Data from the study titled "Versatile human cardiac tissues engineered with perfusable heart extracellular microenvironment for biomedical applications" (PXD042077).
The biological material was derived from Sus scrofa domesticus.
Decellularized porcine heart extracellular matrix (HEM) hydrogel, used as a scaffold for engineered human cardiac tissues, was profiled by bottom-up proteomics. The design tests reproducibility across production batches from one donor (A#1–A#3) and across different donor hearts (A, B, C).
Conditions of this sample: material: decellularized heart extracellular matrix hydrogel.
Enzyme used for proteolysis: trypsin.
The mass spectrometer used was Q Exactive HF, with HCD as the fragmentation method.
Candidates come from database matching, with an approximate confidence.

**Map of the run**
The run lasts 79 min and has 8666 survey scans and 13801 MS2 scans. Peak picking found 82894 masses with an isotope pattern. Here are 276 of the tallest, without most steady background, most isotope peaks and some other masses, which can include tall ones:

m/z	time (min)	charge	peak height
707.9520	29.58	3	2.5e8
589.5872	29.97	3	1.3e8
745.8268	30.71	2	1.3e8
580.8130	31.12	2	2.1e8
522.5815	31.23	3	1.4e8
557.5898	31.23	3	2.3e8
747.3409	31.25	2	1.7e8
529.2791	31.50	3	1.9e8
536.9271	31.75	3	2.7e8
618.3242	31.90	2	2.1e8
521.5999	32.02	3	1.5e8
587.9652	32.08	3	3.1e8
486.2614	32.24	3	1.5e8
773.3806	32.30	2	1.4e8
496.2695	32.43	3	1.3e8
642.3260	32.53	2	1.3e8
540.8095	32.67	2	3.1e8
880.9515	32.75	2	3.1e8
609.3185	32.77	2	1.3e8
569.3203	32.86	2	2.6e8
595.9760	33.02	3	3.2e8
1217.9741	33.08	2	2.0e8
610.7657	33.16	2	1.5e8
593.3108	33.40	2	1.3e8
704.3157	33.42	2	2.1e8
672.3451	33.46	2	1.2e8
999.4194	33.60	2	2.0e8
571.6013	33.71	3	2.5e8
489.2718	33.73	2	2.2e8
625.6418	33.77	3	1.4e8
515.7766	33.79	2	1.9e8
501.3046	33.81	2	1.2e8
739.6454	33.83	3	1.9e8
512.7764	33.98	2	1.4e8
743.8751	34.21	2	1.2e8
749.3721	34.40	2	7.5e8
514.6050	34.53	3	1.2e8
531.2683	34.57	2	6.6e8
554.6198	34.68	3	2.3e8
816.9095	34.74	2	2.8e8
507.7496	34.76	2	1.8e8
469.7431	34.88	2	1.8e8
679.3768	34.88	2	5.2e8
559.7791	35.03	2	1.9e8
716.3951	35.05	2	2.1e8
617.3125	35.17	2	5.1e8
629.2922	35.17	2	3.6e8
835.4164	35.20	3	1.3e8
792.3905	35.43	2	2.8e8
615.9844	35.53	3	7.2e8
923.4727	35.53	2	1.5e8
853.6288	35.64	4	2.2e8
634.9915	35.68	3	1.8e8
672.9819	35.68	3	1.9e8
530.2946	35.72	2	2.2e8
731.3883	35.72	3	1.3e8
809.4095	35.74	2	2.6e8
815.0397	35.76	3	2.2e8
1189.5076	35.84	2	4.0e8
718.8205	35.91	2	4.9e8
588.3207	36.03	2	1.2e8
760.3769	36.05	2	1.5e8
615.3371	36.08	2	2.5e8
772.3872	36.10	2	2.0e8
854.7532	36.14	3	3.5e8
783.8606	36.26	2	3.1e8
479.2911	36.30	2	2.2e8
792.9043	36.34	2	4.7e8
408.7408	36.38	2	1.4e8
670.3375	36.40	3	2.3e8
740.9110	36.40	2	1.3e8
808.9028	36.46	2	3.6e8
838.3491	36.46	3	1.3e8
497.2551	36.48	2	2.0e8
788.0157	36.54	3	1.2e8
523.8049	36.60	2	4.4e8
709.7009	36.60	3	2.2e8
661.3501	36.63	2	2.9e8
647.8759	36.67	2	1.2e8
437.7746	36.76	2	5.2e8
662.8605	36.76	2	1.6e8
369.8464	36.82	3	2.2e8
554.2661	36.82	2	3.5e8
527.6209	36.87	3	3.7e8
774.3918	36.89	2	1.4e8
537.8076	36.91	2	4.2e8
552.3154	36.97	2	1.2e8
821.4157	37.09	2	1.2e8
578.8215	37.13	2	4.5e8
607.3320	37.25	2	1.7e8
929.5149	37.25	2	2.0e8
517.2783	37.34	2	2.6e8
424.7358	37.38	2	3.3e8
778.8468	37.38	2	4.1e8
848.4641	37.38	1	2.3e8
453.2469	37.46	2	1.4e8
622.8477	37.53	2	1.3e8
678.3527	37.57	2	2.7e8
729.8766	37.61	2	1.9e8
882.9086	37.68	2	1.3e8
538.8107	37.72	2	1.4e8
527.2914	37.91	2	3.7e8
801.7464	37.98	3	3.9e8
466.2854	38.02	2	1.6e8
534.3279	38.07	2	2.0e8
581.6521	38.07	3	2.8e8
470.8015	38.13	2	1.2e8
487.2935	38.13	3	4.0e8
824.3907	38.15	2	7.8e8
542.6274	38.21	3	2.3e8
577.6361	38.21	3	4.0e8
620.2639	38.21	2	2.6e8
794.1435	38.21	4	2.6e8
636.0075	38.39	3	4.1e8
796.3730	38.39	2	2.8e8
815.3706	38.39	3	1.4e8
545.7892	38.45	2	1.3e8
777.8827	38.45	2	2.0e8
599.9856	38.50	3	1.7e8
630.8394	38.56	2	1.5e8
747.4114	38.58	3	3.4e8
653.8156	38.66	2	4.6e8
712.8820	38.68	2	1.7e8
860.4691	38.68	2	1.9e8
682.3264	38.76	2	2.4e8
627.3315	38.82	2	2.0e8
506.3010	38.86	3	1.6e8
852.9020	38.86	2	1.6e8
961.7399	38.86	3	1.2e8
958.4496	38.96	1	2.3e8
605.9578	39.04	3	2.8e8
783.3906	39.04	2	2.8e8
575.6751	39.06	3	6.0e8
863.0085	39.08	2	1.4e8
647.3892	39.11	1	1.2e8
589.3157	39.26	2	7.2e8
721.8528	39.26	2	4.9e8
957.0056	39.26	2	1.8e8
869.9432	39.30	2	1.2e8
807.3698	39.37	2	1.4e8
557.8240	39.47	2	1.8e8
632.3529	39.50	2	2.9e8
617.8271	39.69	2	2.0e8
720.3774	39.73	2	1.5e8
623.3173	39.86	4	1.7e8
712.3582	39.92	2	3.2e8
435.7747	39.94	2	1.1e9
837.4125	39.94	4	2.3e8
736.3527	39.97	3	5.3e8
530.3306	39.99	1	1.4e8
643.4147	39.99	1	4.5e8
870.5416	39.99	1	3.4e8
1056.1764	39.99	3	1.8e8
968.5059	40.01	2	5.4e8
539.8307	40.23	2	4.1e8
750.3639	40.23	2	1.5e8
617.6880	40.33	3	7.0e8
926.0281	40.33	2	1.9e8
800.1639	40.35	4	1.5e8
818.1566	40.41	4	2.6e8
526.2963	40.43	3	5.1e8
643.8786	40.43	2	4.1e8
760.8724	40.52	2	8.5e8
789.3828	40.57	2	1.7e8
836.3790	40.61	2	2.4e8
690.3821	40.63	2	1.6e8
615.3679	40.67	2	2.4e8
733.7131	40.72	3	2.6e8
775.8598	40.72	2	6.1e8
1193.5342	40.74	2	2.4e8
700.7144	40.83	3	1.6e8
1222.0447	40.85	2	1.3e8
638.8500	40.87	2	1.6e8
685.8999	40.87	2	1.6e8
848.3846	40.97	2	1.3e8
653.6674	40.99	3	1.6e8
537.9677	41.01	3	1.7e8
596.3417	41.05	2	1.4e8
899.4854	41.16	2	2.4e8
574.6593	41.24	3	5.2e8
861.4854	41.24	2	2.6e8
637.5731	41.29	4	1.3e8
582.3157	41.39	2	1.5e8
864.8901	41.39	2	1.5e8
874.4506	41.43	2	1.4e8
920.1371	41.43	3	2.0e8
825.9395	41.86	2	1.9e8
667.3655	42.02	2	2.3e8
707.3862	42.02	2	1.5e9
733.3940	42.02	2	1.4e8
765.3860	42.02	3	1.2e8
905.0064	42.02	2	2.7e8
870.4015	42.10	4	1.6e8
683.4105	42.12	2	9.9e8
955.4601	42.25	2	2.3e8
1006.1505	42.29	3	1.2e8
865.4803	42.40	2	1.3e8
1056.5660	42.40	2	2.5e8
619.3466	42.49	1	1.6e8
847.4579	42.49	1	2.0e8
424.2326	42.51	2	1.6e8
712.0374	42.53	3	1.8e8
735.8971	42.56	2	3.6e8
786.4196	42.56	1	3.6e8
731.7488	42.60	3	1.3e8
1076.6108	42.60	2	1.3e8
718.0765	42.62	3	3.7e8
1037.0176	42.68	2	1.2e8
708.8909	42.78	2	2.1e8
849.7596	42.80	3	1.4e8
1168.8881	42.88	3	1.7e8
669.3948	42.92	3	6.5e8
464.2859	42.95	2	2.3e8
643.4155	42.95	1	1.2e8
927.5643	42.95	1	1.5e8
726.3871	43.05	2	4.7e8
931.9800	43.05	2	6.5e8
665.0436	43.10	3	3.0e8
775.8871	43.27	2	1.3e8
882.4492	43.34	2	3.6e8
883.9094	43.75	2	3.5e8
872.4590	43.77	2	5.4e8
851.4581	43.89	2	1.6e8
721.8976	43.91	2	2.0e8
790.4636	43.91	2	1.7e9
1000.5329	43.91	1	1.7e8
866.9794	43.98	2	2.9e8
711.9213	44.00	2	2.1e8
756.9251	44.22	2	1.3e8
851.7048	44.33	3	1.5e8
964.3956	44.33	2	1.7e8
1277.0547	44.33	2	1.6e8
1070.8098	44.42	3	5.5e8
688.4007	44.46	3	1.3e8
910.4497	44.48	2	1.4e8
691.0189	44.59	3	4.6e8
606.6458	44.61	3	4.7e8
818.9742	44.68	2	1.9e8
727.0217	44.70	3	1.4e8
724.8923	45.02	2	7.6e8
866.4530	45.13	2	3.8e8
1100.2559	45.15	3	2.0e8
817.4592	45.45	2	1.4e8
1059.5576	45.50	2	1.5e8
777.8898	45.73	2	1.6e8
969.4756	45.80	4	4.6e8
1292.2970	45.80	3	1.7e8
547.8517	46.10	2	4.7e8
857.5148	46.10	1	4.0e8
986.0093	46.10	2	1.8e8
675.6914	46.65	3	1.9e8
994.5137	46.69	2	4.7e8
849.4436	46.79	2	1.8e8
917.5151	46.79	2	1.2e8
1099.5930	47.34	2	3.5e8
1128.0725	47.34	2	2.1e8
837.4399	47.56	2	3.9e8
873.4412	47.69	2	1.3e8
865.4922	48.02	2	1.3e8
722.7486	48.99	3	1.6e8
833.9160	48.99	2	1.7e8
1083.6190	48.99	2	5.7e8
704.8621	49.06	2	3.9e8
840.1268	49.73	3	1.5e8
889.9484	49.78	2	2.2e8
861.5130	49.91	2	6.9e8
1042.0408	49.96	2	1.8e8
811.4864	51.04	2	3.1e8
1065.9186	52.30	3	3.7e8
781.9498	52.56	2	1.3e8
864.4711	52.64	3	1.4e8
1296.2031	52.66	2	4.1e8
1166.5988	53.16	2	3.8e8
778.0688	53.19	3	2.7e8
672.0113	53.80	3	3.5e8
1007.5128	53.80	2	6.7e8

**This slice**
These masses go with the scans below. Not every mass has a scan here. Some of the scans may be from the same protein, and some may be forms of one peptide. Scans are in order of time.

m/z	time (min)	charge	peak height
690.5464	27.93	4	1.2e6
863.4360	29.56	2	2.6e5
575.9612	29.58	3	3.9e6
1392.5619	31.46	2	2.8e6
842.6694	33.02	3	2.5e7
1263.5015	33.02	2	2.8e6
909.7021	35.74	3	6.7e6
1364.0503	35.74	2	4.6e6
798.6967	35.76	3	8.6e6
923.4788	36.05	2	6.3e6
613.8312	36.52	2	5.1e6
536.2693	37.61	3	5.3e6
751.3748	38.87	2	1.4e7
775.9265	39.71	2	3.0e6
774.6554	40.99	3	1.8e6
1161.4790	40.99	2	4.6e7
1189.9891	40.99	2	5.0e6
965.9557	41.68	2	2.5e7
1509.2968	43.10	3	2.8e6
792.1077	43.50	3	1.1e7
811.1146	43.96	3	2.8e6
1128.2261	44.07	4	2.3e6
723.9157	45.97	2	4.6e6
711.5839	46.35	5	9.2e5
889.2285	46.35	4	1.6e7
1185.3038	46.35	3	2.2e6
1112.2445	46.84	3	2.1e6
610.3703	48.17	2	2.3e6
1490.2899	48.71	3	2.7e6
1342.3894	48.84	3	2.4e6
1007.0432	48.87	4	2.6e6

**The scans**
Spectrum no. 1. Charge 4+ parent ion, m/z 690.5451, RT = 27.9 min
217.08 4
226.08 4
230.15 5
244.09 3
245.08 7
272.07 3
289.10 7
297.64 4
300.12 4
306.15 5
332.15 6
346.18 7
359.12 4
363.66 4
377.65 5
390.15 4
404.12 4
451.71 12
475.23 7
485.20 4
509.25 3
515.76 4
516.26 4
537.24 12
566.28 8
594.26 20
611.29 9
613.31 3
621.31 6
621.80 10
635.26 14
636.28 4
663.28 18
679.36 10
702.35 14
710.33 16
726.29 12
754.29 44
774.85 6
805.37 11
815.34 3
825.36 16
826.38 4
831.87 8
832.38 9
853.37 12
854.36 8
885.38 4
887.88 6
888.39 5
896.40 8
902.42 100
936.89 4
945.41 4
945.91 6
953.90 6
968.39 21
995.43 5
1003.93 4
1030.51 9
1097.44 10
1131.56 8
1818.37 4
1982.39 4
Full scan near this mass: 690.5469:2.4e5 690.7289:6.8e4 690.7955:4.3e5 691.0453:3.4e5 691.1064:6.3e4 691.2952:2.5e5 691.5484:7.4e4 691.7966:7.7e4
Fragment assignments: y3 346.18 | y4 475.23 | y5 635.26 | y7 805.37 | y8 902.42 | y8^2 451.71 | y9 1030.51 | y9^2 515.76 | y10 1131.56 | y10^2 566.28 | y12^2 710.33 | y13^2 774.85 | y14^2 831.87 | y15^2 896.40 | y16^2 953.90 | y16^3 636.28 | b5 537.24 | b6 594.26 | b6^2 297.64 | b7 754.29 | b7^2 377.65 | b8 853.37 | b9 968.39 | b10 1097.44 | y8-NH3 885.38 | y11-H2O^2 621.31 | y11-NH3^2 621.80 | y15-NH3^2 887.88 | a8 825.36 | int(DE-CO) 217.08 | int(EN-H2O) 226.08 | int(TK) 230.15 | int(EN) 244.09 | int(DE) 245.08 | int(C(+57.02)Q) 289.10 | int(DEN) 359.12 | int(C(+57.02)QT) 390.15 | int(NEC(+57.02)) 404.12 | y9^2 iso1 516.26 | y14^2 iso1 832.38
Possible sequences:
1) RPD(-18.01)GEGC(+57.02)VDENEC(+57.02)QTKPGIC(+57.02)ENGR 0.75
2) RPDGE(-18.01)GC(+57.02)VDENEC(+57.02)QTKPGIC(+57.02)ENGR 0.10
The doubt is over which residue is modified.
Protein: Fibrillin-1 (FBN1, Q9TV36)

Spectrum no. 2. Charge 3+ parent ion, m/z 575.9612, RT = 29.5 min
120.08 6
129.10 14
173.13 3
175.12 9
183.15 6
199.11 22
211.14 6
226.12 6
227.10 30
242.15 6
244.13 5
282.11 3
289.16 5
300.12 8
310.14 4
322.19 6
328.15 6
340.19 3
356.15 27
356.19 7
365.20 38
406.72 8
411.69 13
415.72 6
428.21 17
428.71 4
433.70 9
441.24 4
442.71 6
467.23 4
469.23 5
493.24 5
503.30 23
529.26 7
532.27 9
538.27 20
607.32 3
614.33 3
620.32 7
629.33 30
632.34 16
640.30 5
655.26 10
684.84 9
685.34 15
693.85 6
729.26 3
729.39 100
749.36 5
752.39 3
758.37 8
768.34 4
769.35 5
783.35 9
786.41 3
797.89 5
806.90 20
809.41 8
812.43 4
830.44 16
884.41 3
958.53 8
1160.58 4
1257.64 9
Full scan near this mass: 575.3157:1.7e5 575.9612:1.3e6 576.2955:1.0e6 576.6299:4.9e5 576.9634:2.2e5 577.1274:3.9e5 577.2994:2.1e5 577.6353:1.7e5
Fragment assignments: y1 175.12 | y2 289.16 | y4 503.30 | y5 632.34 | y6 729.39 | y6^2 365.20 | y7 830.44 | y7^2 415.72 | y8 958.53 | y11 1257.64 | y11^2 629.33 | y12^2 693.85 | y13^2 758.37 | y14^2 806.90 | y14^3 538.27 | b2 211.14 | b3 340.19 | b4 469.23 | b7 768.34 | y5-H2O 614.33 | y6-H2O^2 356.19 | y7-H2O 812.43 | y7-H2O^2 406.72 | y11-H2O^2 620.32 | y12-H2O^2 684.84 | y13-H2O^2 749.36 | y14-H2O^2 797.89 | a2 183.15 | a4 441.24 | int(TP) 199.11 | int(PE) 227.10 | int(DK) 244.13 | int(PSD-H2O) 282.11 | int(PSD) 300.12 | int(TPE-H2O) 310.14 | int(TPE) 328.15 | int(PEE) 356.15 | int(PSDK) 428.21 | int(PSDKT) 529.26 | int(PEEPSD) 655.26 | y12-H2O^2 iso1 685.34
Possible sequences:
1) IPEEPSDKTPETINR 0.99
Protein: Muscular LMNA interacting protein (A0A8D0YJ92)

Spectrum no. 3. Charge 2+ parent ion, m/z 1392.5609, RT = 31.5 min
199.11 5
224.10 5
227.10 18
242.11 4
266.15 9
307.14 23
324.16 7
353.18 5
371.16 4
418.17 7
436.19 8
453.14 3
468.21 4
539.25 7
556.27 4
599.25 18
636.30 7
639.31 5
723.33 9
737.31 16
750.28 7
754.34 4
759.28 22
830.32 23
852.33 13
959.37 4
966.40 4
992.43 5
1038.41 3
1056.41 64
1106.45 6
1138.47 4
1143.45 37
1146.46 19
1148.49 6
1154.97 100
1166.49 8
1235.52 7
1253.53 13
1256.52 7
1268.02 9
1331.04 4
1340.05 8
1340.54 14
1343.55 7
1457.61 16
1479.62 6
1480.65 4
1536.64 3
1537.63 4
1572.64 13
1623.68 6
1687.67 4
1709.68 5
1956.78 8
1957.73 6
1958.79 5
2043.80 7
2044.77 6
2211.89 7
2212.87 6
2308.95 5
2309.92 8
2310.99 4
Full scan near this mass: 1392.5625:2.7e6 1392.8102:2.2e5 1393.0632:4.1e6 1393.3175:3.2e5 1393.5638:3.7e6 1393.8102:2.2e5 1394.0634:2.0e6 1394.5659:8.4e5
Fragment assignments: none made
Possible sequences: not identified

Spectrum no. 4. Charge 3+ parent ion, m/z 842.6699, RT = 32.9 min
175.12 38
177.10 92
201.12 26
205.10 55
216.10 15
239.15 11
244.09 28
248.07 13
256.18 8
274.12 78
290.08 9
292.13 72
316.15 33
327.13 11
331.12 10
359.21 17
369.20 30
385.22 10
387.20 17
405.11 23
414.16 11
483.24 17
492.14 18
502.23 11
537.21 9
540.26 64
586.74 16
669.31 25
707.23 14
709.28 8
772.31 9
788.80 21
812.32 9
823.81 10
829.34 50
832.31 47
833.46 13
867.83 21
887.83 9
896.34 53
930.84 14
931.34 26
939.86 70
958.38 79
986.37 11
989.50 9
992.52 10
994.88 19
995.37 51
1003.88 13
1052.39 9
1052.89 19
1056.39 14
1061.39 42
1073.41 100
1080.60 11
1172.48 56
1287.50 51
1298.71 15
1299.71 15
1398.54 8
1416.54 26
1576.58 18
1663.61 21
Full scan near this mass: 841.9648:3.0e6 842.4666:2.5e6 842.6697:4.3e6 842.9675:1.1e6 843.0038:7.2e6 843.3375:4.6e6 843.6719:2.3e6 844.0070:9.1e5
Fragment assignments: y1 175.12 | y2 369.20 | y3 483.24 | y4 540.26 | y5 669.31 | y6 829.34 | y7 958.38 | y8 1073.41 | y8^2 537.21 | y9 1172.48 | y9^2 586.74 | y10 1287.50 | y11 1416.54 | y12 1576.58 | y12^2 788.80 | y13 1663.61 | y13^2 832.31 | y14^2 867.83 | y15^2 896.34 | y16^2 939.86 | y17^2 1003.88 | y18^2 1061.39 | b2 205.10 | b3 292.13 | y6-NH3 812.32 | y8-NH3 1056.39 | y11-H2O 1398.54 | y15-NH3^2 887.83 | y16-H2O^2 930.84 | y16-NH3^2 931.34 | y17-H2O^2 994.88 | y17-NH3^2 995.37 | y18-H2O^2 1052.39 | y18-NH3^2 1052.89 | b3-H2O 274.12 | b4-H2O 387.20 | b5-H2O 502.23 | a2 177.10 | int(SL) 201.12 | int(QS) 216.10 | int(DQ) 244.09 | int(SC(+57.02)) 248.07 | int(C(+57.02)E) 290.08 | int(SLD) 316.15 | int(DQS) 331.12 | int(C(+57.02)ED) 405.11 | int(SC(+57.02)ED) 492.14
Possible sequences:
1) GFSLDQSGASC(+57.02)EDVDEC(+57.02)EGNH(+57.02)R 0.90
Protein: Fibrillin-1 (FBN1, Q9TV36)

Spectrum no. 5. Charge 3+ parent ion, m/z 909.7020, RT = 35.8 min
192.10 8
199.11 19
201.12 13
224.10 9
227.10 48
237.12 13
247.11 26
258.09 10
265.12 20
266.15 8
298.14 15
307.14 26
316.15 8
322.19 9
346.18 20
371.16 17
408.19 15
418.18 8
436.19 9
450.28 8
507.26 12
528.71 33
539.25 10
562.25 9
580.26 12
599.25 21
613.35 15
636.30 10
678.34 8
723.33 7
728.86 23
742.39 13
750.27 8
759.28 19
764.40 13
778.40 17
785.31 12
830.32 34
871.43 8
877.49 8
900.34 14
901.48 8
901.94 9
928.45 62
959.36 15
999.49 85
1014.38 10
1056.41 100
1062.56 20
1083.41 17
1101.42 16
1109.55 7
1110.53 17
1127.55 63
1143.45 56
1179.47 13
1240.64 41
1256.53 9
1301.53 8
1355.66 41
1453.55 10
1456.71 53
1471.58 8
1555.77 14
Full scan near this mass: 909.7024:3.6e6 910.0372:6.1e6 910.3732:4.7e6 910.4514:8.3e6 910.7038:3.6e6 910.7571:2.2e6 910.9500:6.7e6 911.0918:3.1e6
Fragment assignments: y2 307.14 | y3 436.19 | y4 599.25 | y5 759.28 | y6 830.32 | y7 959.36 | y8 1056.41 | y8^2 528.71 | y9 1143.45 | y10 1256.53 | b4 371.16 | b7 636.30 | b8 723.33 | b15 1471.58 | y3-H2O 418.18 | b3-H2O 224.10 | b15-H2O 1453.55 | int(PPA) 266.15 | int(PEA) 298.14 | int(PPASGE) 539.25
Possible sequences:
1) GSPEPPASGEMDDNSLSPEAC(+57.02)YEC(+57.02)K 0.99
Protein: Fibrillin-1 (FBN1, Q9TV36)

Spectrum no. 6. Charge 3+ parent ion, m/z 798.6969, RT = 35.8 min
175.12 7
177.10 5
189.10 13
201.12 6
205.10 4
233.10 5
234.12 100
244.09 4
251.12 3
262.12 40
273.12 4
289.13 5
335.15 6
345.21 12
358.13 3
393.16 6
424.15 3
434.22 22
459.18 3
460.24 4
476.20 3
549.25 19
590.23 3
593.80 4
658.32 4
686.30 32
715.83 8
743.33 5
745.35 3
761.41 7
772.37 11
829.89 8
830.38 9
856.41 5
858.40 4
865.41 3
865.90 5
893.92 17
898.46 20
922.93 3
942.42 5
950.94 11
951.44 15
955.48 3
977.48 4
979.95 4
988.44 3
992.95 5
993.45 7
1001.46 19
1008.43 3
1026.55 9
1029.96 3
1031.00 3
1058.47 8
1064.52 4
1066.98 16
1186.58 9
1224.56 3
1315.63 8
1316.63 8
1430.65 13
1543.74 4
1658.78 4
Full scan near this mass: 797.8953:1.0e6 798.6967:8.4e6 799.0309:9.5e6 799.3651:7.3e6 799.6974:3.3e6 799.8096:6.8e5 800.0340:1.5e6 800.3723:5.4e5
Fragment assignments: y1 175.12 | y2 335.15 | y3 434.22 | y4 549.25 | y5 686.30 | y7 898.46 | y8 1026.55 | y9 1186.58 | y9^2 593.80 | y10 1315.63 | y10^2 658.32 | y11 1430.65 | y11^2 715.83 | y12 1543.74 | y12^2 772.37 | y13^2 829.89 | y14^2 865.41 | y15^2 893.92 | y16^2 950.94 | y17^2 1001.46 | y18^2 1066.98 | b2 262.12 | b3 393.16 | y14-H2O^2 856.41 | y16-NH3^2 942.42 | y17-NH3^2 992.95 | y18-NH3^2 1058.47 | b4-H2O 476.20 | a2 234.12 | int(MT-CO) 205.10 | int(MT) 233.10 | int(GAD) 244.09 | int(TNG) 273.12 | int(C(+57.02)K) 289.13 | y13^2 iso1 830.38 | y16^2 iso1 951.44 | y17-NH3^2 iso1 993.45 | y10 iso1 1316.63
Possible sequences:
1) (+57.02)-GFMTNGADIDEC(+57.02)KVIHDVC(+57.02)R 0.70
Protein: Fibrillin-1 (FBN1, Q9TV36), if the peptide is right

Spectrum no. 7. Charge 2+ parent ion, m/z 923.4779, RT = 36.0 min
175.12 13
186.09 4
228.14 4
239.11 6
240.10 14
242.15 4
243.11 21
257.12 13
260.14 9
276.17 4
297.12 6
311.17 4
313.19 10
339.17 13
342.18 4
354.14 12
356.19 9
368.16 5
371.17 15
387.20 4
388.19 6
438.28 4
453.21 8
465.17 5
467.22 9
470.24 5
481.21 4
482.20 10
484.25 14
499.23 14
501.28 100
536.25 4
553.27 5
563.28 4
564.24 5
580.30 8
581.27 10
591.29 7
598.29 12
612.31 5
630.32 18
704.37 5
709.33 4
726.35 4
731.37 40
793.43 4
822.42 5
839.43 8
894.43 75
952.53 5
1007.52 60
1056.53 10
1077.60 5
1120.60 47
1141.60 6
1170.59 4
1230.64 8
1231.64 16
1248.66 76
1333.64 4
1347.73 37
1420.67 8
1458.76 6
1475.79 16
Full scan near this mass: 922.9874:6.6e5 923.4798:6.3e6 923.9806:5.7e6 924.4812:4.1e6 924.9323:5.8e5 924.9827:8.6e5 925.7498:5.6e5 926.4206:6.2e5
Fragment assignments: y1 175.12 | y2 276.17 | y5 501.28 | y6 630.32 | y7 731.37 | y8 894.43 | y9 1007.52 | y10 1120.60 | y11 1248.66 | y12 1347.73 | y13 1475.79 | b3 243.11 | b4 371.17 | b5 499.23 | b6 598.29 | b7 726.35 | b8 839.43 | b9 952.53 | y4-NH3 387.20 | y5-NH3 484.25 | y6-H2O 612.31 | y11-H2O 1230.64 | y11-NH3 1231.64 | y13-NH3 1458.76 | b4-NH3 354.14 | b5-H2O 481.21 | b5-NH3 482.20 | b6-NH3 581.27 | b7-NH3 709.33 | int(GQ) 186.09 | int(QV) 228.14 | int(QL) 242.15 | int(QQ) 257.12 | int(QQV) 356.19
Possible sequences:
1) GGQQQVQLLYTEPGATR 0.99
Protein: Collagen alpha-1(XVIII) chain (COL18A1, A0A286ZIL9)
Looks chimeric with: AIQISYNPEDLSKPDR [z=2] - b3 313.19 | y9 1056.53 | y11 1333.64 | y12 1420.67

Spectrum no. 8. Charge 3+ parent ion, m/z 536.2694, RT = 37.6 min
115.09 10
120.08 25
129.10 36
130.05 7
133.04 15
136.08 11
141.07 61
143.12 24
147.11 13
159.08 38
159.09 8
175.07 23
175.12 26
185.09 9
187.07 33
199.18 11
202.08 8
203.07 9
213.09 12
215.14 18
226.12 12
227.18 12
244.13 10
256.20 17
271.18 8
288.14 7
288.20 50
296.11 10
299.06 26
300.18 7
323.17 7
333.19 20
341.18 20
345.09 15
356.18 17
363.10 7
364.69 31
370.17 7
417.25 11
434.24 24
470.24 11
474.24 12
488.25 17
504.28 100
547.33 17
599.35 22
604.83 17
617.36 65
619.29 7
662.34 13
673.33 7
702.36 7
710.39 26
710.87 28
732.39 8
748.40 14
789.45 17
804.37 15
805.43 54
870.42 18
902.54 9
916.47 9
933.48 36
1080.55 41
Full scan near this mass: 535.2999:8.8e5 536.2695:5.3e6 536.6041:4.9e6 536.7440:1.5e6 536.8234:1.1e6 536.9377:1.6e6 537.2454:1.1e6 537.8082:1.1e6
Fragment assignments: y1 175.12 | y2 288.20 | y3 417.25 | y4 504.28 | y5 617.36 | y6 748.40 | y7 805.43 | y8 933.48 | y9 1080.55 | y10^2 604.83 | y11^2 662.34 | y12^2 710.87 | y12^3 474.24 | b2 187.07 | y2-NH3 271.18 | y4-NH3^2 244.13 | y5-H2O 599.35 | y5-H2O^2 300.18 | y8-NH3 916.47 | y12-NH3^2 702.36 | a2 159.08 | int(DP-CO) 185.09 | int(DP) 213.09 | int(PDK) 341.18 | int(PDKF) 488.25 | int(PDKFQG) 673.33 | immonium F 120.08
Possible sequences:
1) ADPDKFQGMISELR 0.99
Protein: Collagen alpha-1(XVIII) chain (COL18A1, A0A286ZIL9)

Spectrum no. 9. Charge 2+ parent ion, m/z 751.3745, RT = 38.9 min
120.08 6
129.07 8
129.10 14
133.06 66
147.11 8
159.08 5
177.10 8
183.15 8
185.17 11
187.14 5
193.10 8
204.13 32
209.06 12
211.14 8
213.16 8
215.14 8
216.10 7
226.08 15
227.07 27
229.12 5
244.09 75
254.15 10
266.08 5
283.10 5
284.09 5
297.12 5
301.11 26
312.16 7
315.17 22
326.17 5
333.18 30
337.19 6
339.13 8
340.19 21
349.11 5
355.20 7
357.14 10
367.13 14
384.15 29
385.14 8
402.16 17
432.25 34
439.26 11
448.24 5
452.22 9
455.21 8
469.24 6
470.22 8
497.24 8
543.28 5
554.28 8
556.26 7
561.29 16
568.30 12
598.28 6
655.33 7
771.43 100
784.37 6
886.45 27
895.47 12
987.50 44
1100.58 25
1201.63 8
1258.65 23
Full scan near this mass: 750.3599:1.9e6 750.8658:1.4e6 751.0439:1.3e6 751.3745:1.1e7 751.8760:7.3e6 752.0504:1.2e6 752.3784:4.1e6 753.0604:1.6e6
Fragment assignments: y1 147.11 | y2 204.13 | y3 333.18 | y4 432.25 | y5 561.29 | y7 771.43 | y8 886.45 | y9 987.50 | y10 1100.58 | y11 1201.63 | y12 1258.65 | b2 244.09 | b3 301.11 | b4 402.16 | y1-H2O 129.10 | y3-H2O 315.17 | y5-H2O 543.28 | b2-H2O 226.08 | b2-NH3 227.07 | b3-H2O 283.10 | b3-NH3 284.09 | b4-H2O 384.15 | b4-NH3 385.14 | b5-H2O 497.24 | b6-H2O 598.28 | a2 216.10 | int(GT) 159.08 | int(PL-CO) 183.15 | int(TL-CO) 187.14 | int(PL) 211.14 | int(TL) 215.14 | int(EV) 229.12 | int(DPL) 326.17 | int(PLE) 340.19 | int(PLEV) 439.26 | int(DPLE) 455.21 | int(PLEVE) 568.30
Possible sequences:
1) DQGTLTDPLEVEGK 0.99
Protein: Muscular LMNA interacting protein (A0A8D0YJ92)

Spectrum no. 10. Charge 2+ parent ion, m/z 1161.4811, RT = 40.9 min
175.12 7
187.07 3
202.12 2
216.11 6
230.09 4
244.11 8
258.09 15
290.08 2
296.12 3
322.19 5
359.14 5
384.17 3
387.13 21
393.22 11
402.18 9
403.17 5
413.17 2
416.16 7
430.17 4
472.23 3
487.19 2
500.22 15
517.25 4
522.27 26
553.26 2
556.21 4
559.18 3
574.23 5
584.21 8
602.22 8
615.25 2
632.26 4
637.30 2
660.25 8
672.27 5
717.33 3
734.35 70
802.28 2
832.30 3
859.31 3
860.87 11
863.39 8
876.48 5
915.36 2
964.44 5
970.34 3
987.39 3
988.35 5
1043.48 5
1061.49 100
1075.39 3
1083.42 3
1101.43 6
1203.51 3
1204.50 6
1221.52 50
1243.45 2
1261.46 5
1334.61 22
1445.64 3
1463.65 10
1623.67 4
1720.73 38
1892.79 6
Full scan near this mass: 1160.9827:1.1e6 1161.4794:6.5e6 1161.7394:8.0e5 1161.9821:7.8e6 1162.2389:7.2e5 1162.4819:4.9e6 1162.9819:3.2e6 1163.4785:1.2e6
Fragment assignments: y1 175.12 | y2 322.19 | y3 393.22 | y4 522.27 | y5 637.30 | y6 734.35 | y7 863.39 | y8 964.44 | y9 1061.49 | y10 1221.52 | y11 1334.61 | y12 1463.65 | y13 1623.67 | y14 1720.73 | y14^2 860.87 | y16 1892.79 | b2 187.07 | b4 430.17 | b5 487.19 | b6 602.22 | b8 859.31 | b9 988.35 | b10 1101.43 | b11 1261.46 | y6-NH3 717.33 | y9-H2O 1043.48 | y10-H2O 1203.51 | y10-NH3 1204.50 | y12-H2O 1445.64 | b6-H2O 584.21 | b9-H2O 970.34 | b10-H2O 1083.42 | b11-H2O 1243.45 | a4 402.18 | a6 574.23 | int(GW-CO) 216.11 | int(PC(+57.02)-CO) 230.09 | int(GW) 244.11 | int(PC(+57.02)) 258.09 | int(C(+57.02)E) 290.08 | int(WGD) 359.14 | int(PC(+57.02)E) 387.13 | int(C(+57.02)EL) 403.17 | int(PDEA) 413.17 | int(GWGD) 416.16 | int(PC(+57.02)EL) 500.22 | int(PC(+57.02)ELC(+57.02)) 660.25
Possible sequences:
1) GEGWGDPC(+57.02)ELC(+57.02)PTEPDEAFR 0.99
Protein: Fibrillin-1 (FBN1, Q9TV36)

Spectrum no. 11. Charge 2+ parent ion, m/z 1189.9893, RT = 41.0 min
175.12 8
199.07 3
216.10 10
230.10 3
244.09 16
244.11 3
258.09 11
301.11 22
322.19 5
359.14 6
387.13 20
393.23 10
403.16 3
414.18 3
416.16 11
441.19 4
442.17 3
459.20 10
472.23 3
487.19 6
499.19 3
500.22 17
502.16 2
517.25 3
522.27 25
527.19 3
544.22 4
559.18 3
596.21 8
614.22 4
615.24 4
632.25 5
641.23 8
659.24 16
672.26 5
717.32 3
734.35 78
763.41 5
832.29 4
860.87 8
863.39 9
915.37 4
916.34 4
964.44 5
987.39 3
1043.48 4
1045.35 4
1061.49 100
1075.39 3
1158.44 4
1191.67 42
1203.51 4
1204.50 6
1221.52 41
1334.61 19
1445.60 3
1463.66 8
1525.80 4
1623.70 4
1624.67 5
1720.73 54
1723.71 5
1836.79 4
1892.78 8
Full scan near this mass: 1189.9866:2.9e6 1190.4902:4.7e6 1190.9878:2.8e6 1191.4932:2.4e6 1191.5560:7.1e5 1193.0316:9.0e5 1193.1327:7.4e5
Relative to scan 10, this peptide measures about 57.02 Da heavier. Shared peaks include scan 10's y8, y9, y10, y11, y12, y14, y14^2 and y16. Shifted by that mass: scan 10's b4 to 487.19, b5 to 544.22, b6 to 659.24, b10 to 1158.44.
Fragment assignments: y1 175.12 | y2 322.19 | y3 393.23 | y4 522.27 | y6 734.35 | y7 863.39 | y8 964.44 | y9 1061.49 | y10 1221.52 | y11 1334.61 | y12 1463.66 | y14 1720.73 | y14^2 860.87 | y16 1892.78 | b3 301.11 | b4 487.19 | b5 544.22 | b6 659.24 | b10 1158.44 | y6-NH3 717.32 | y9-H2O 1043.48 | y10-H2O 1203.51 | y10-NH3 1204.50 | b6-H2O 641.23 | a2 216.10 | a4 459.20 | int(PC(+57.02)-CO) 230.10 | int(GW) 244.11 | int(PC(+57.02)) 258.09 | int(WGD) 359.14 | int(PC(+57.02)E) 387.13 | int(C(+57.02)EL) 403.16 | int(GWGD) 416.16 | int(PC(+57.02)EL) 500.22 | int(DPC(+57.02)E) 502.16
Possible sequences:
1) (+57.02)-GEGWGDPC(+57.02)ELC(+57.02)PTEPDEAFR 0.70
Protein: Fibrillin-1 (FBN1, Q9TV36), if the peptide is right

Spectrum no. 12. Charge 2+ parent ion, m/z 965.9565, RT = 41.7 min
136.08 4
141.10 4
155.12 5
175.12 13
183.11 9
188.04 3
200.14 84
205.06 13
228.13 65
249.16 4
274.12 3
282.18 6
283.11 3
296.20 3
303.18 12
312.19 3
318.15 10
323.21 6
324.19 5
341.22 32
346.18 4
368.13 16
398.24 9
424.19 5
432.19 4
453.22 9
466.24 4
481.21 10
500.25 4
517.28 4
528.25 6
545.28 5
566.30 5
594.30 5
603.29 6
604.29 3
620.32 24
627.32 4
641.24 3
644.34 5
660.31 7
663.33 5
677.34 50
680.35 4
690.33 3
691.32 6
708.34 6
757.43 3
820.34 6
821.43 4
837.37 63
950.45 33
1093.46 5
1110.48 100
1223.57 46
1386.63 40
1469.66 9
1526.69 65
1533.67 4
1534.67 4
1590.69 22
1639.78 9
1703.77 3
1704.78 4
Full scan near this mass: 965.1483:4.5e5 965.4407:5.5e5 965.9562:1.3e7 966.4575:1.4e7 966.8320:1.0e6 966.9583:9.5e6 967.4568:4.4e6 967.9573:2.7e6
Fragment assignments: y1 175.12 | y2 303.18 | y3 466.24 | y5 620.32 | y6 677.34 | y7 837.37 | y8 950.45 | y9 1110.48 | y10 1223.57 | y11 1386.63 | y12 1533.67 | y13 1590.69 | y14 1703.77 | b2 228.13 | b3 341.22 | b4 398.24 | b5 545.28 | b6 708.34 | b7 821.43 | y5-NH3 603.29 | y6-NH3 660.31 | y7-NH3 820.34 | y9-NH3 1093.46 | y12-CH4SO 1469.66 | y13-CH4SO 1526.69 | y14-CH4SO 1639.78 | b3-H2O 323.21 | b3-NH3 324.19 | b5-NH3 528.25 | b6-CH4SO 644.34 | b6-H2O 690.33 | b6-NH3 691.32 | b7-CH4SO 757.43 | a2 200.14 | a5 517.28 | a6 680.35 | int(GM(+15.99)) 205.06 | int(IC(+57.02)) 274.12 | int(IGM(+15.99)) 318.15 | int(GM(+15.99)Y) 368.13 | int(M(+15.99)YI) 424.19 | int(IGM(+15.99)Y) 481.21 | immonium Y 136.08 | y12 iso1 1534.67 | y14 iso1 1704.78
Possible sequences:
1) NLIGM(+15.99)YIC(+57.02)IC(+57.02)GPGYQR 0.99
Protein: Fibrillin-1 (FBN1, Q9TV36)

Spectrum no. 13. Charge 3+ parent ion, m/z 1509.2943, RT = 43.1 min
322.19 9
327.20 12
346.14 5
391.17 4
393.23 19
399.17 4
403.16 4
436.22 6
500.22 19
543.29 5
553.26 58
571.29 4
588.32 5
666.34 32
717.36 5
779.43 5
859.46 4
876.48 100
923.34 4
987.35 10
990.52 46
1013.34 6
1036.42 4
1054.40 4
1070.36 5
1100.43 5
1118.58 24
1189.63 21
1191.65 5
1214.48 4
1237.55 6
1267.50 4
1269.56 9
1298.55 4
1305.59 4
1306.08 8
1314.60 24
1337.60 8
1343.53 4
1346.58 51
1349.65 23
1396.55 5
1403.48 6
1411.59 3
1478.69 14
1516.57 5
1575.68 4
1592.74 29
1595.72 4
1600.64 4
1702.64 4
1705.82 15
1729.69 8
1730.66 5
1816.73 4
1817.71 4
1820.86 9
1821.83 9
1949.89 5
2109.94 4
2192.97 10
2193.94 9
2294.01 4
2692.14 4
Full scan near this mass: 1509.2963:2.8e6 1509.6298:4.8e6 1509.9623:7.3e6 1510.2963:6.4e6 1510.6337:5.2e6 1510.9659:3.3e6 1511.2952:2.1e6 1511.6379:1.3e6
Fragment assignments: none made
Possible sequences: no reliable match

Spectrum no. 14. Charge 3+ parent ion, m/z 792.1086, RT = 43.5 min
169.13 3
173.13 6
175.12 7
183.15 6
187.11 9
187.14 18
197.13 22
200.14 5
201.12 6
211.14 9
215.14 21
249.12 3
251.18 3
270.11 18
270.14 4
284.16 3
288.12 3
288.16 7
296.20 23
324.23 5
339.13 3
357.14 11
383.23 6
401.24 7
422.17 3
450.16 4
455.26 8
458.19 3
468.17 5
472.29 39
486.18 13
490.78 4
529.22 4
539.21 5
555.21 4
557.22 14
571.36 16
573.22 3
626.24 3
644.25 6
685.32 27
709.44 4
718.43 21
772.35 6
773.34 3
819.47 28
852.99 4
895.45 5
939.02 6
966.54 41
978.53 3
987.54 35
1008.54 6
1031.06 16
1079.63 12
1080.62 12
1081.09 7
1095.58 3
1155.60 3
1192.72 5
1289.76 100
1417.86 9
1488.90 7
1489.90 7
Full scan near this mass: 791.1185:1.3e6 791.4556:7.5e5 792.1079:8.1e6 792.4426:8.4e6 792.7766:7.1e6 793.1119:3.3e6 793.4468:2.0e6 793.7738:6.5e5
Fragment assignments: y1 175.12 | y4 472.29 | y5 571.36 | y6 718.43 | y7 819.47 | y8 966.54 | y9 1079.63 | y10 1192.72 | y11 1289.76 | y12 1417.86 | y12^2 709.44 | y13 1488.90 | y15^2 852.99 | y17^2 939.02 | y18^2 987.54 | y19^2 1031.06 | b2 215.14 | b4 401.24 | y4-NH3 455.26 | y18-H2O^2 978.53 | b2-H2O 197.13 | b3-H2O 296.20 | b4-H2O 383.23 | a2 187.14 | int(TV-CO) 173.13 | int(PL-CO) 183.15 | int(VS) 187.11 | int(AK) 200.14 | int(TV) 201.12 | int(PL) 211.14 | int(FT) 249.12 | int(PGD) 270.11 | int(TVS-H2O) 270.14 | int(VSP) 284.16 | int(SEA) 288.12 | int(TVS) 288.16 | int(PLI) 324.23 | int(SPGD) 357.14 | int(PGDSE) 486.18 | int(PGDSEA) 557.22 | y13 iso1 1489.90
Possible sequences:
1) LTVSPGDSEAKPLIFTFVPTVR 0.99
Protein: Muscular LMNA interacting protein (A0A8D0YJ92)

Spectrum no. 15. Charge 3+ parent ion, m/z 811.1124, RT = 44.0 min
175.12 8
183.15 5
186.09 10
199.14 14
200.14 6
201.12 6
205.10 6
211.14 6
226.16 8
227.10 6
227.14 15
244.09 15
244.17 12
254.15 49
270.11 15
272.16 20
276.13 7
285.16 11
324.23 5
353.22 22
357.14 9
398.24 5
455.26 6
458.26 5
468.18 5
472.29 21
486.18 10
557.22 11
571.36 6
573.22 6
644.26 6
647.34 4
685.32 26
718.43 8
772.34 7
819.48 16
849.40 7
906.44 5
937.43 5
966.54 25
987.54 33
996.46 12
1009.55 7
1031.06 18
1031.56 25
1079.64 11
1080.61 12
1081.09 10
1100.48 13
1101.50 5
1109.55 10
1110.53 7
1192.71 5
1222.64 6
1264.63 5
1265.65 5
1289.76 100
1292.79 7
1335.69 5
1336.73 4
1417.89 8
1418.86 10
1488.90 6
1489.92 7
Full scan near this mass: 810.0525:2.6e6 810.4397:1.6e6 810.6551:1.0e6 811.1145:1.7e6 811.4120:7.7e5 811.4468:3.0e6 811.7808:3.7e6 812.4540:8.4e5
Against scan 14, the neutral mass is about 57.01 Da heavier. Shared peaks include scan 14's y7, y8, y9, y10, y11, y13, y18^2 and y19^2. Moved by the same mass: scan 14's b4 to 458.26.
Fragment assignments: y1 175.12 | y4 472.29 | y5 571.36 | y6 718.43 | y7 819.48 | y8 966.54 | y9 1079.64 | y10 1192.71 | y11 1289.76 | y13 1488.90 | y18^2 987.54 | y19^2 1031.06 | b2 272.16 | b4 458.26 | y4-NH3 455.26 | b2-H2O 254.15 | b3-H2O 353.22 | b10-H2O 996.46 | b13-NH3 1335.69 | a2 244.17 | int(PL-CO) 183.15 | int(AK) 200.14 | int(TV) 201.12 | int(PL) 211.14 | int(KP) 226.16 | int(PGD) 270.11 | int(PLI) 324.23 | int(SPGD) 357.14 | int(PGDSE) 486.18 | int(PGDSEA) 557.22 | y19^2 iso1 1031.56
Possible sequences:
1) (+57.02)-LTVSPGDSEAKPLIFTFVPTVR 0.70
Protein: Muscular LMNA interacting protein (A0A8D0YJ92), if the peptide is right

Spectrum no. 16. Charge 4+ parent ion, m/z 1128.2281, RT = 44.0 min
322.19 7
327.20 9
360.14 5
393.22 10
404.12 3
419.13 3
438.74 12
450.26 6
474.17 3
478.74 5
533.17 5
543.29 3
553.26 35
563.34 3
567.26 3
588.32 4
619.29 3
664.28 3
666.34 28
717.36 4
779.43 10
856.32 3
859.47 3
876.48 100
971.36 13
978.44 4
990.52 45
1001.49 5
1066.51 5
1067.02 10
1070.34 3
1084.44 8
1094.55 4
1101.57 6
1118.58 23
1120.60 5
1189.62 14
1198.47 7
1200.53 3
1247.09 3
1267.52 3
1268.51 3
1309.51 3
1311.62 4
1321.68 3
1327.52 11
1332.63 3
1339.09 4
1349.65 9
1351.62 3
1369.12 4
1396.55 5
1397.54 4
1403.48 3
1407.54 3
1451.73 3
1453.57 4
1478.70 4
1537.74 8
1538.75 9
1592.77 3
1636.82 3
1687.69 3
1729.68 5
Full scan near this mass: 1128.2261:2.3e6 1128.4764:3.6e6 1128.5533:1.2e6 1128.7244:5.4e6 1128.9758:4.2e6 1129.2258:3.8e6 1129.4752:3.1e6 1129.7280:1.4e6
Fragment assignments: none made
Possible sequences: none found

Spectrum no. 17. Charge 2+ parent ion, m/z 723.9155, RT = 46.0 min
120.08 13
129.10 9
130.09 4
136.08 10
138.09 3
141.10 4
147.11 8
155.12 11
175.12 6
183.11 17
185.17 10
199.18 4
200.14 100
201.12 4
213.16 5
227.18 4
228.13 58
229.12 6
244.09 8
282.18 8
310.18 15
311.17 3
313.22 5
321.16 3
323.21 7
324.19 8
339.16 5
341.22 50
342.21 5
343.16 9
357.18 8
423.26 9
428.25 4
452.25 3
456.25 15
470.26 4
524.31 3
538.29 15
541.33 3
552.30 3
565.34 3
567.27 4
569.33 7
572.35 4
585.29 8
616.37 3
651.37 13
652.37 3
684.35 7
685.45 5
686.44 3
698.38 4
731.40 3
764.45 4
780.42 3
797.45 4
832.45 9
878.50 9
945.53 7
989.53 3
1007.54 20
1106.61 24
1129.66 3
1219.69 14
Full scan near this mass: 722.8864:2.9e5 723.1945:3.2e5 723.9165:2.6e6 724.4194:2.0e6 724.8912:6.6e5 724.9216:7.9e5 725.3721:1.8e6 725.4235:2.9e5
Fragment assignments: y1 147.11 | y2 310.18 | y3 423.26 | y4 538.29 | y5 651.37 | y6 764.45 | y7 878.50 | y8 1007.54 | y9 1106.61 | y10 1219.69 | b2 228.13 | b3 341.22 | b5 569.33 | y1-H2O 129.10 | y1-NH3 130.09 | y8-H2O 989.53 | b3-H2O 323.21 | b3-NH3 324.19 | b5-NH3 552.30 | a2 200.14 | a3 313.22 | a5 541.33 | int(LV-CO) 185.17 | int(LL-CO) 199.18 | int(VE-CO) 201.12 | int(LV) 213.16 | int(LL) 227.18 | int(VE) 229.12 | int(EN) 244.09 | int(VEN) 343.16 | int(LVEN) 456.25 | int(ENII) 470.26 | immonium Y 136.08
Possible sequences:
1) NLLVENIIDIYK 0.99
Protein: RING-type E3 ubiquitin transferase (TRIM55, A0A4X1UY35)
Looks chimeric with: IGEGFLTDLSQLR [z=2] - y1 175.12 | b4 357.18 | y5 616.37 | y6 731.40 | y7 832.45 | y8 945.53

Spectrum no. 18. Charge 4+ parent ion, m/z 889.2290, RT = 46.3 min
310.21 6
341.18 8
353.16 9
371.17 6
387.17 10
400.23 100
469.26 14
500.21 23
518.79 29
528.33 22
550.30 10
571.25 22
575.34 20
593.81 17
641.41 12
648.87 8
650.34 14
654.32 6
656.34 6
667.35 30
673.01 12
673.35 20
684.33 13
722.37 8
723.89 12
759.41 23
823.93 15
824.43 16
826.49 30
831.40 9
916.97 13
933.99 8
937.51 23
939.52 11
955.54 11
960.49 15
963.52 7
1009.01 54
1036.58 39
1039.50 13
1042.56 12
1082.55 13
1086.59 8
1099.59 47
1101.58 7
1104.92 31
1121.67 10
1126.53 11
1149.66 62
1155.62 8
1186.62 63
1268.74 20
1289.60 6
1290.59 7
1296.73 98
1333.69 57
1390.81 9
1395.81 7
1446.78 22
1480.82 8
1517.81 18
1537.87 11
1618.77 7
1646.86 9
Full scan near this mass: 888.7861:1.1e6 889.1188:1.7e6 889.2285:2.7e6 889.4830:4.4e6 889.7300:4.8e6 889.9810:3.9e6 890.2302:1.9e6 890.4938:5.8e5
Fragment assignments: y4 400.23 | y5 528.33 | y6 641.41 | y8 826.49 | y9 955.54 | y10 1042.56 | y11 1099.59 | y11^2 550.30 | y12 1186.62 | y12^2 593.81 | y13 1333.69 | y13^2 667.35 | y14 1446.78 | y14^2 723.89 | y15 1517.81 | y15^2 759.41 | y16 1646.86 | y16^2 823.93 | y17^2 916.97 | y18^2 960.49 | y19^2 1009.01 | y19^3 673.01 | y20^2 1082.55 | y30^3 1104.92 | b13 1390.81 | b14 1537.87 | int(VPI) 310.21 | int(PSW-H2O) 353.16 | int(PSW) 371.17 | int(WEA) 387.17 | int(PSWE) 500.21 | int(PSWEA) 571.25 | y19^3 iso1 673.35 | y16^2 iso1 824.43
Possible sequences:
1) AAVPIVNLRDEVLFPSWEALFSGSEGQLKPGAR 0.99
Protein: Collagen alpha-1(XVIII) chain (COL18A1, A0A286ZIL9)

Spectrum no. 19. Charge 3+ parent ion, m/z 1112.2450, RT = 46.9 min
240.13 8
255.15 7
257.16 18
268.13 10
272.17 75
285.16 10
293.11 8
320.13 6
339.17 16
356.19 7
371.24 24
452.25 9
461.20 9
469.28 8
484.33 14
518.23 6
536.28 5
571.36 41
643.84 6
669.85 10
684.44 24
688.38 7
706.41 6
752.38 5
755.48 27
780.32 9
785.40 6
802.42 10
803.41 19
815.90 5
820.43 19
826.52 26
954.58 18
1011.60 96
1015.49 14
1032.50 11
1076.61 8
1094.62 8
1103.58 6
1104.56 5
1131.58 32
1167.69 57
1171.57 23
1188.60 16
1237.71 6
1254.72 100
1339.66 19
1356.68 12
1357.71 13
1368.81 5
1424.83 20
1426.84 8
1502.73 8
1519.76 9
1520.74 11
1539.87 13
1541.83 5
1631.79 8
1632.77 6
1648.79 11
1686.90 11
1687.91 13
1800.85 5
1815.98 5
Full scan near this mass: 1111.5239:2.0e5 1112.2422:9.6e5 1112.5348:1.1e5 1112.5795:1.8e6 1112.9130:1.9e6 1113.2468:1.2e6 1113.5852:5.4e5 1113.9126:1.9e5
Fragment assignments: none made
Possible sequences: unassigned

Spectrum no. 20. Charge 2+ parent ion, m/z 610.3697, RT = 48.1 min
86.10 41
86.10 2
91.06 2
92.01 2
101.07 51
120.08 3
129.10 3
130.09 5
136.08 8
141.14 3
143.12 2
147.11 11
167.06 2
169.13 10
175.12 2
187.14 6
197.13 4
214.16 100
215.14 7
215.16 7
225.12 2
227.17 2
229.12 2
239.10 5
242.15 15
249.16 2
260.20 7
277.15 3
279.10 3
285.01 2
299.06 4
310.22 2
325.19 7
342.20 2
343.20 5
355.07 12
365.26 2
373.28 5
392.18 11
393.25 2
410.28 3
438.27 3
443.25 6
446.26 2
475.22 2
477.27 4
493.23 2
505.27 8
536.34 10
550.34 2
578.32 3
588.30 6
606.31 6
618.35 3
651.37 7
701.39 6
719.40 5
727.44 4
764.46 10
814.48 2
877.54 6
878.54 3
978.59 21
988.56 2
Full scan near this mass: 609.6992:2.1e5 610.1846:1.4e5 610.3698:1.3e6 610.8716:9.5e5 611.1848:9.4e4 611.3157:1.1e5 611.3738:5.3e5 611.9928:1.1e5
Fragment assignments: y1 147.11 | y2 260.20 | y3 373.28 | y4 536.34 | y5 651.37 | y6 764.46 | y7 877.54 | y8 978.59 | b2 242.15 | b3 343.20 | y1-H2O 129.10 | y1-NH3 130.09 | b3-H2O 325.19 | b4-H2O 438.27 | a1 101.07 | a2 214.16 | int(LL) 227.17 | int(LD) 229.12 | int(YL-CO) 249.16 | int(YL) 277.15 | int(DY) 279.10 | int(LLD) 342.20 | int(LDY) 392.18 | int(TLLD) 443.25 | int(LLDY) 505.27 | immonium L/I 86.10 | immonium Y 136.08
Possible sequences:
1) (+57.02)-ALTLLDYLIK 0.35
2) (+57.02)-ALTLLDYLLK 0.35
Leucine and isoleucine cannot be told apart here.
Protein: Epsin 2 (EPN2, A0A8D1W919), if the peptide is right

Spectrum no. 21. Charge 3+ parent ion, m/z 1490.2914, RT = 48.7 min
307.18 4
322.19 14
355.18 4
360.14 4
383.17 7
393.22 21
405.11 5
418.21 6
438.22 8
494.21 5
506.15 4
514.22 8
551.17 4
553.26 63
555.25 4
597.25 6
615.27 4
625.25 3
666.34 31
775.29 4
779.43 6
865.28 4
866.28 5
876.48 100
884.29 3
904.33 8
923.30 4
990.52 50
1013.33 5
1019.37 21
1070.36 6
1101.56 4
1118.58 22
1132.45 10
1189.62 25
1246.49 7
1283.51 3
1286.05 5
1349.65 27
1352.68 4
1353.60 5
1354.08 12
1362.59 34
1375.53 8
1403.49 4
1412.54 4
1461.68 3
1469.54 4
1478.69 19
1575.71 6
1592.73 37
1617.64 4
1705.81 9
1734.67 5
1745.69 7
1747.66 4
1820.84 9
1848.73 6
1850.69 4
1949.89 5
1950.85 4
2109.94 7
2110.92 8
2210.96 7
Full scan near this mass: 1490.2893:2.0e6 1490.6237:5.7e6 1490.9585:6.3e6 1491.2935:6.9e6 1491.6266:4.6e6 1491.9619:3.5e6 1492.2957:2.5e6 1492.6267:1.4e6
Fragment assignments: y2 322.19 | y3 393.22 | y4 553.26 | y5 666.34 | y6 779.43 | y7 876.48 | y8 990.52 | y9 1118.58 | y10 1189.62 | y11 1349.65 | y12 1478.69 | y13 1592.73 | y14 1705.81 | y15 1820.84 | y16 1949.89 | y18 2210.96 | y9-NH3 1101.56 | y12-NH3 1461.68 | y13-NH3 1575.71 | int(C(+57.02)ED) 405.11 | int(TC(+57.02)ED) 506.15
Possible sequences:
1) NVIGGFEC(+57.02)TC(+57.02)EEGFEPGPM(+15.99)MTC(+57.02)EDINEC(+57.02)AQNPLLC(+57.02)AFR 0.45
2) NVIGGFEC(+57.02)TC(+57.02)EEGFEPGPMM(+15.99)TC(+57.02)EDINEC(+57.02)AQNPLLC(+57.02)AFR 0.40
The doubt is over which residue is modified.
Protein: Fibrillin-1 (FBN1, Q9TV36)

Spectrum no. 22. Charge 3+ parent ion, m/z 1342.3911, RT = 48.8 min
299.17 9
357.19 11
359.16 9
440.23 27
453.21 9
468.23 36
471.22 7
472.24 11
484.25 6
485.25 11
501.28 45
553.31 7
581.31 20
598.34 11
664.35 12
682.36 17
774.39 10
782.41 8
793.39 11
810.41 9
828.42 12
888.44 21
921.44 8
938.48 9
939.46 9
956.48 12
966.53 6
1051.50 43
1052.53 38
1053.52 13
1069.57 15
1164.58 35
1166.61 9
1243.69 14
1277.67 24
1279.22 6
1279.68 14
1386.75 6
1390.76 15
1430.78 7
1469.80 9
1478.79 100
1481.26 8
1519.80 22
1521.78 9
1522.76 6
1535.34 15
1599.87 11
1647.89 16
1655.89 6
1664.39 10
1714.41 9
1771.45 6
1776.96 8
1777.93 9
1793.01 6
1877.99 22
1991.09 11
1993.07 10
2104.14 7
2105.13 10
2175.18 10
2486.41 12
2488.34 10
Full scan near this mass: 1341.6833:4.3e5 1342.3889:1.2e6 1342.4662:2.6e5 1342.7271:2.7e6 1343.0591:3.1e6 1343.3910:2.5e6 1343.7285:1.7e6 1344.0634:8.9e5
Fragment assignments: y4 501.28 | y6 774.39 | y7 888.44 | y8 1051.50 | y9 1164.58 | y10 1277.67 | y11 1390.76 | y12 1519.80 | y13 1647.89 | y14 1776.96 | y15 1877.99 | y16 1991.09 | y17 2104.14 | y18 2175.18 | y21 2486.41 | y21^2 1243.69 | y22^2 1279.22 | y25^2 1386.75 | y27^2 1478.79 | y28^2 1535.34 | y31^2 1714.41 | b3 299.17 | b4 485.25 | b5 598.34 | b7 828.42 | b8 956.48 | b9 1069.57 | b10 1166.61 | y4-NH3 484.25 | y27-H2O^2 1469.80 | b4-NH3 468.23 | b5-NH3 581.31 | b6-NH3 682.36 | b7-H2O 810.41 | b8-H2O 938.48 | b8-NH3 939.46 | b9-NH3 1052.53 | b15-H2O 1521.78 | b15-NH3 1522.76 | b24-H2O 2488.34 | int(IGW) 357.19 | int(TEQ) 359.16 | int(PSGGTA) 471.22 | int(LTEQ) 472.24 | y17 iso1 2105.13
Possible sequences:
1) QIGWLTEQLPSGGTAPTLALLTEKELLLYNC(+57.02)LPQTR 0.99
Protein: Alpha-1-syntrophin (SNTA1, A0A8D1HFF0)

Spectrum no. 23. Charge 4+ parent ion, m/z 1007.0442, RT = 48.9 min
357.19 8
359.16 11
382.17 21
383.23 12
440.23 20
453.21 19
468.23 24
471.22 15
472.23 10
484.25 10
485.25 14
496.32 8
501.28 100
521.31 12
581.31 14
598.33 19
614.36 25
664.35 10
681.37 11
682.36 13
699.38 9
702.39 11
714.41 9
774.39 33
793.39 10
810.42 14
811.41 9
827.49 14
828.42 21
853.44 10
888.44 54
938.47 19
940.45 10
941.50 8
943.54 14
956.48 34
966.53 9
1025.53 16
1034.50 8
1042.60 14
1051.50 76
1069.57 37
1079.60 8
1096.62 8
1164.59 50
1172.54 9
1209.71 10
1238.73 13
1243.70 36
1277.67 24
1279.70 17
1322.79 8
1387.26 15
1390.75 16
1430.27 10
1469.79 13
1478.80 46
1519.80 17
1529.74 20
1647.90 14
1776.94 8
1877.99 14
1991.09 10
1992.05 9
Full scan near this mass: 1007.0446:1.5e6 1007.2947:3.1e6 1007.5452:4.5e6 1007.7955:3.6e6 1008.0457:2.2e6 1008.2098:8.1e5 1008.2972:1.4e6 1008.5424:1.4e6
Same neutral mass as scan 22, in a different charge state and at about the same time. Recurring here: scan 22's y11, y12, y13, y14, y15, y16, y21^2 and y27^2.
Fragment assignments: y4 501.28 | y5 614.36 | y6 774.39 | y7 888.44 | y8 1051.50 | y9 1164.59 | y10 1277.67 | y11 1390.75 | y12 1519.80 | y13 1647.90 | y14 1776.94 | y15 1877.99 | y16 1991.09 | y21^2 1243.70 | y26^2 1430.27 | y27^2 1478.80 | b4 485.25 | b5 598.33 | b6 699.38 | b7 828.42 | b8 956.48 | b9 1069.57 | y4-NH3 484.25 | y27-H2O^2 1469.79 | b4-NH3 468.23 | b5-NH3 581.31 | b6-H2O 681.37 | b6-NH3 682.36 | b7-H2O 810.42 | b7-NH3 811.41 | b8-H2O 938.47 | int(IGW) 357.19 | int(TEQ) 359.16 | int(APTL) 383.23 | int(PSGGTA) 471.22 | int(PTLAL) 496.32
Possible sequences:
1) QIGWLTEQLPSGGTAPTLALLTEKELLLYNC(+57.02)LPQTR 0.99
Protein: Alpha-1-syntrophin (SNTA1, A0A8D1HFF0)

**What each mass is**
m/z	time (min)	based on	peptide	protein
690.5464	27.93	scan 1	RPD(-18.01)GEGC(+57.02)VDENEC(+57.02)QTKPGIC(+57.02)ENGR (site uncertain)	FBN1
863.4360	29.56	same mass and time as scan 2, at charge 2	IPEEPSDKTPETINR	Muscular LMNA interacting protein (A0A8D0YJ92)
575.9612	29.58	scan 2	IPEEPSDKTPETINR	Muscular LMNA interacting protein (A0A8D0YJ92)
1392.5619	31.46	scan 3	unassigned	-
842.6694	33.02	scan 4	GFSLDQSGASC(+57.02)EDVDEC(+57.02)EGNH(+57.02)R	FBN1
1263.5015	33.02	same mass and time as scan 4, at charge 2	GFSLDQSGASC(+57.02)EDVDEC(+57.02)EGNH(+57.02)R	FBN1
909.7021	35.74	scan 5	GSPEPPASGEMDDNSLSPEAC(+57.02)YEC(+57.02)K	FBN1
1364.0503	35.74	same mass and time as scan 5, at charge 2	GSPEPPASGEMDDNSLSPEAC(+57.02)YEC(+57.02)K	FBN1
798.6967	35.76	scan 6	(+57.02)-GFMTNGADIDEC(+57.02)KVIHDVC(+57.02)R (uncertain)	FBN1, if the peptide is right
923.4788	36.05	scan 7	GGQQQVQLLYTEPGATR	COL18A1
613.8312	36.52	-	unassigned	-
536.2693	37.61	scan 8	ADPDKFQGMISELR	COL18A1
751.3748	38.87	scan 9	DQGTLTDPLEVEGK	Muscular LMNA interacting protein (A0A8D0YJ92)
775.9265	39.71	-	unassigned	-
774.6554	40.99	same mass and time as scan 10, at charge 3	GEGWGDPC(+57.02)ELC(+57.02)PTEPDEAFR	FBN1
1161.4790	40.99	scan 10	GEGWGDPC(+57.02)ELC(+57.02)PTEPDEAFR	FBN1
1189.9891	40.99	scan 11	(+57.02)-GEGWGDPC(+57.02)ELC(+57.02)PTEPDEAFR (uncertain)	FBN1, if the peptide is right
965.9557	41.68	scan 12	NLIGM(+15.99)YIC(+57.02)IC(+57.02)GPGYQR	FBN1
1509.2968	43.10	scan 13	unassigned	-
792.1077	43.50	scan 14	LTVSPGDSEAKPLIFTFVPTVR	Muscular LMNA interacting protein (A0A8D0YJ92)
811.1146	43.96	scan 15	(+57.02)-LTVSPGDSEAKPLIFTFVPTVR (uncertain)	Muscular LMNA interacting protein (A0A8D0YJ92), if the peptide is right
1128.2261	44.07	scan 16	unassigned	-
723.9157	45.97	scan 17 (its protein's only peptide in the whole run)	NLLVENIIDIYK	TRIM55 (rests on one peptide)
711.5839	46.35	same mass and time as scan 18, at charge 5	AAVPIVNLRDEVLFPSWEALFSGSEGQLKPGAR	COL18A1
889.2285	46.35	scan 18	AAVPIVNLRDEVLFPSWEALFSGSEGQLKPGAR	COL18A1
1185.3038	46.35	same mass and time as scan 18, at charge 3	AAVPIVNLRDEVLFPSWEALFSGSEGQLKPGAR	COL18A1
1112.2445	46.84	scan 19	unassigned	-
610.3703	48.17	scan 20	(+57.02)-ALTLLDYLIK (only a guess)	EPN2, if the peptide is right
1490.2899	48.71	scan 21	NVIGGFEC(+57.02)TC(+57.02)EEGFEPGPM(+15.99)MTC(+57.02)EDINEC(+57.02)AQNPLLC(+57.02)AFR (site uncertain)	FBN1
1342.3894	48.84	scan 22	QIGWLTEQLPSGGTAPTLALLTEKELLLYNC(+57.02)LPQTR	SNTA1
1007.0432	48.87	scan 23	QIGWLTEQLPSGGTAPTLALLTEKELLLYNC(+57.02)LPQTR	SNTA1

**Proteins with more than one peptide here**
- Scans 1, 4, 5, 10, 12 and 21: 6 peptides of Fibrillin-1 (FBN1, Q9TV36). These scans cover residues 2089-2108, 2183-2220, 2267-2306, 2555-2576 and 2695-2719 of its 2871 residues. Scans 6 and 11 may belong here too.
- Scans 2, 9 and 14: 3 peptides of Muscular LMNA interacting protein (A0A8D0YJ92). These scans cover residues 20-41, 59-73 and 91-104 of its 846 residues. Scan 15 may belong here too.
- Scans 7, 8 and 18: 3 peptides of Collagen alpha-1(XVIII) chain (COL18A1, A0A286ZIL9). These scans cover residues 555-571, 636-649 and 1638-1670 of its 1755 residues.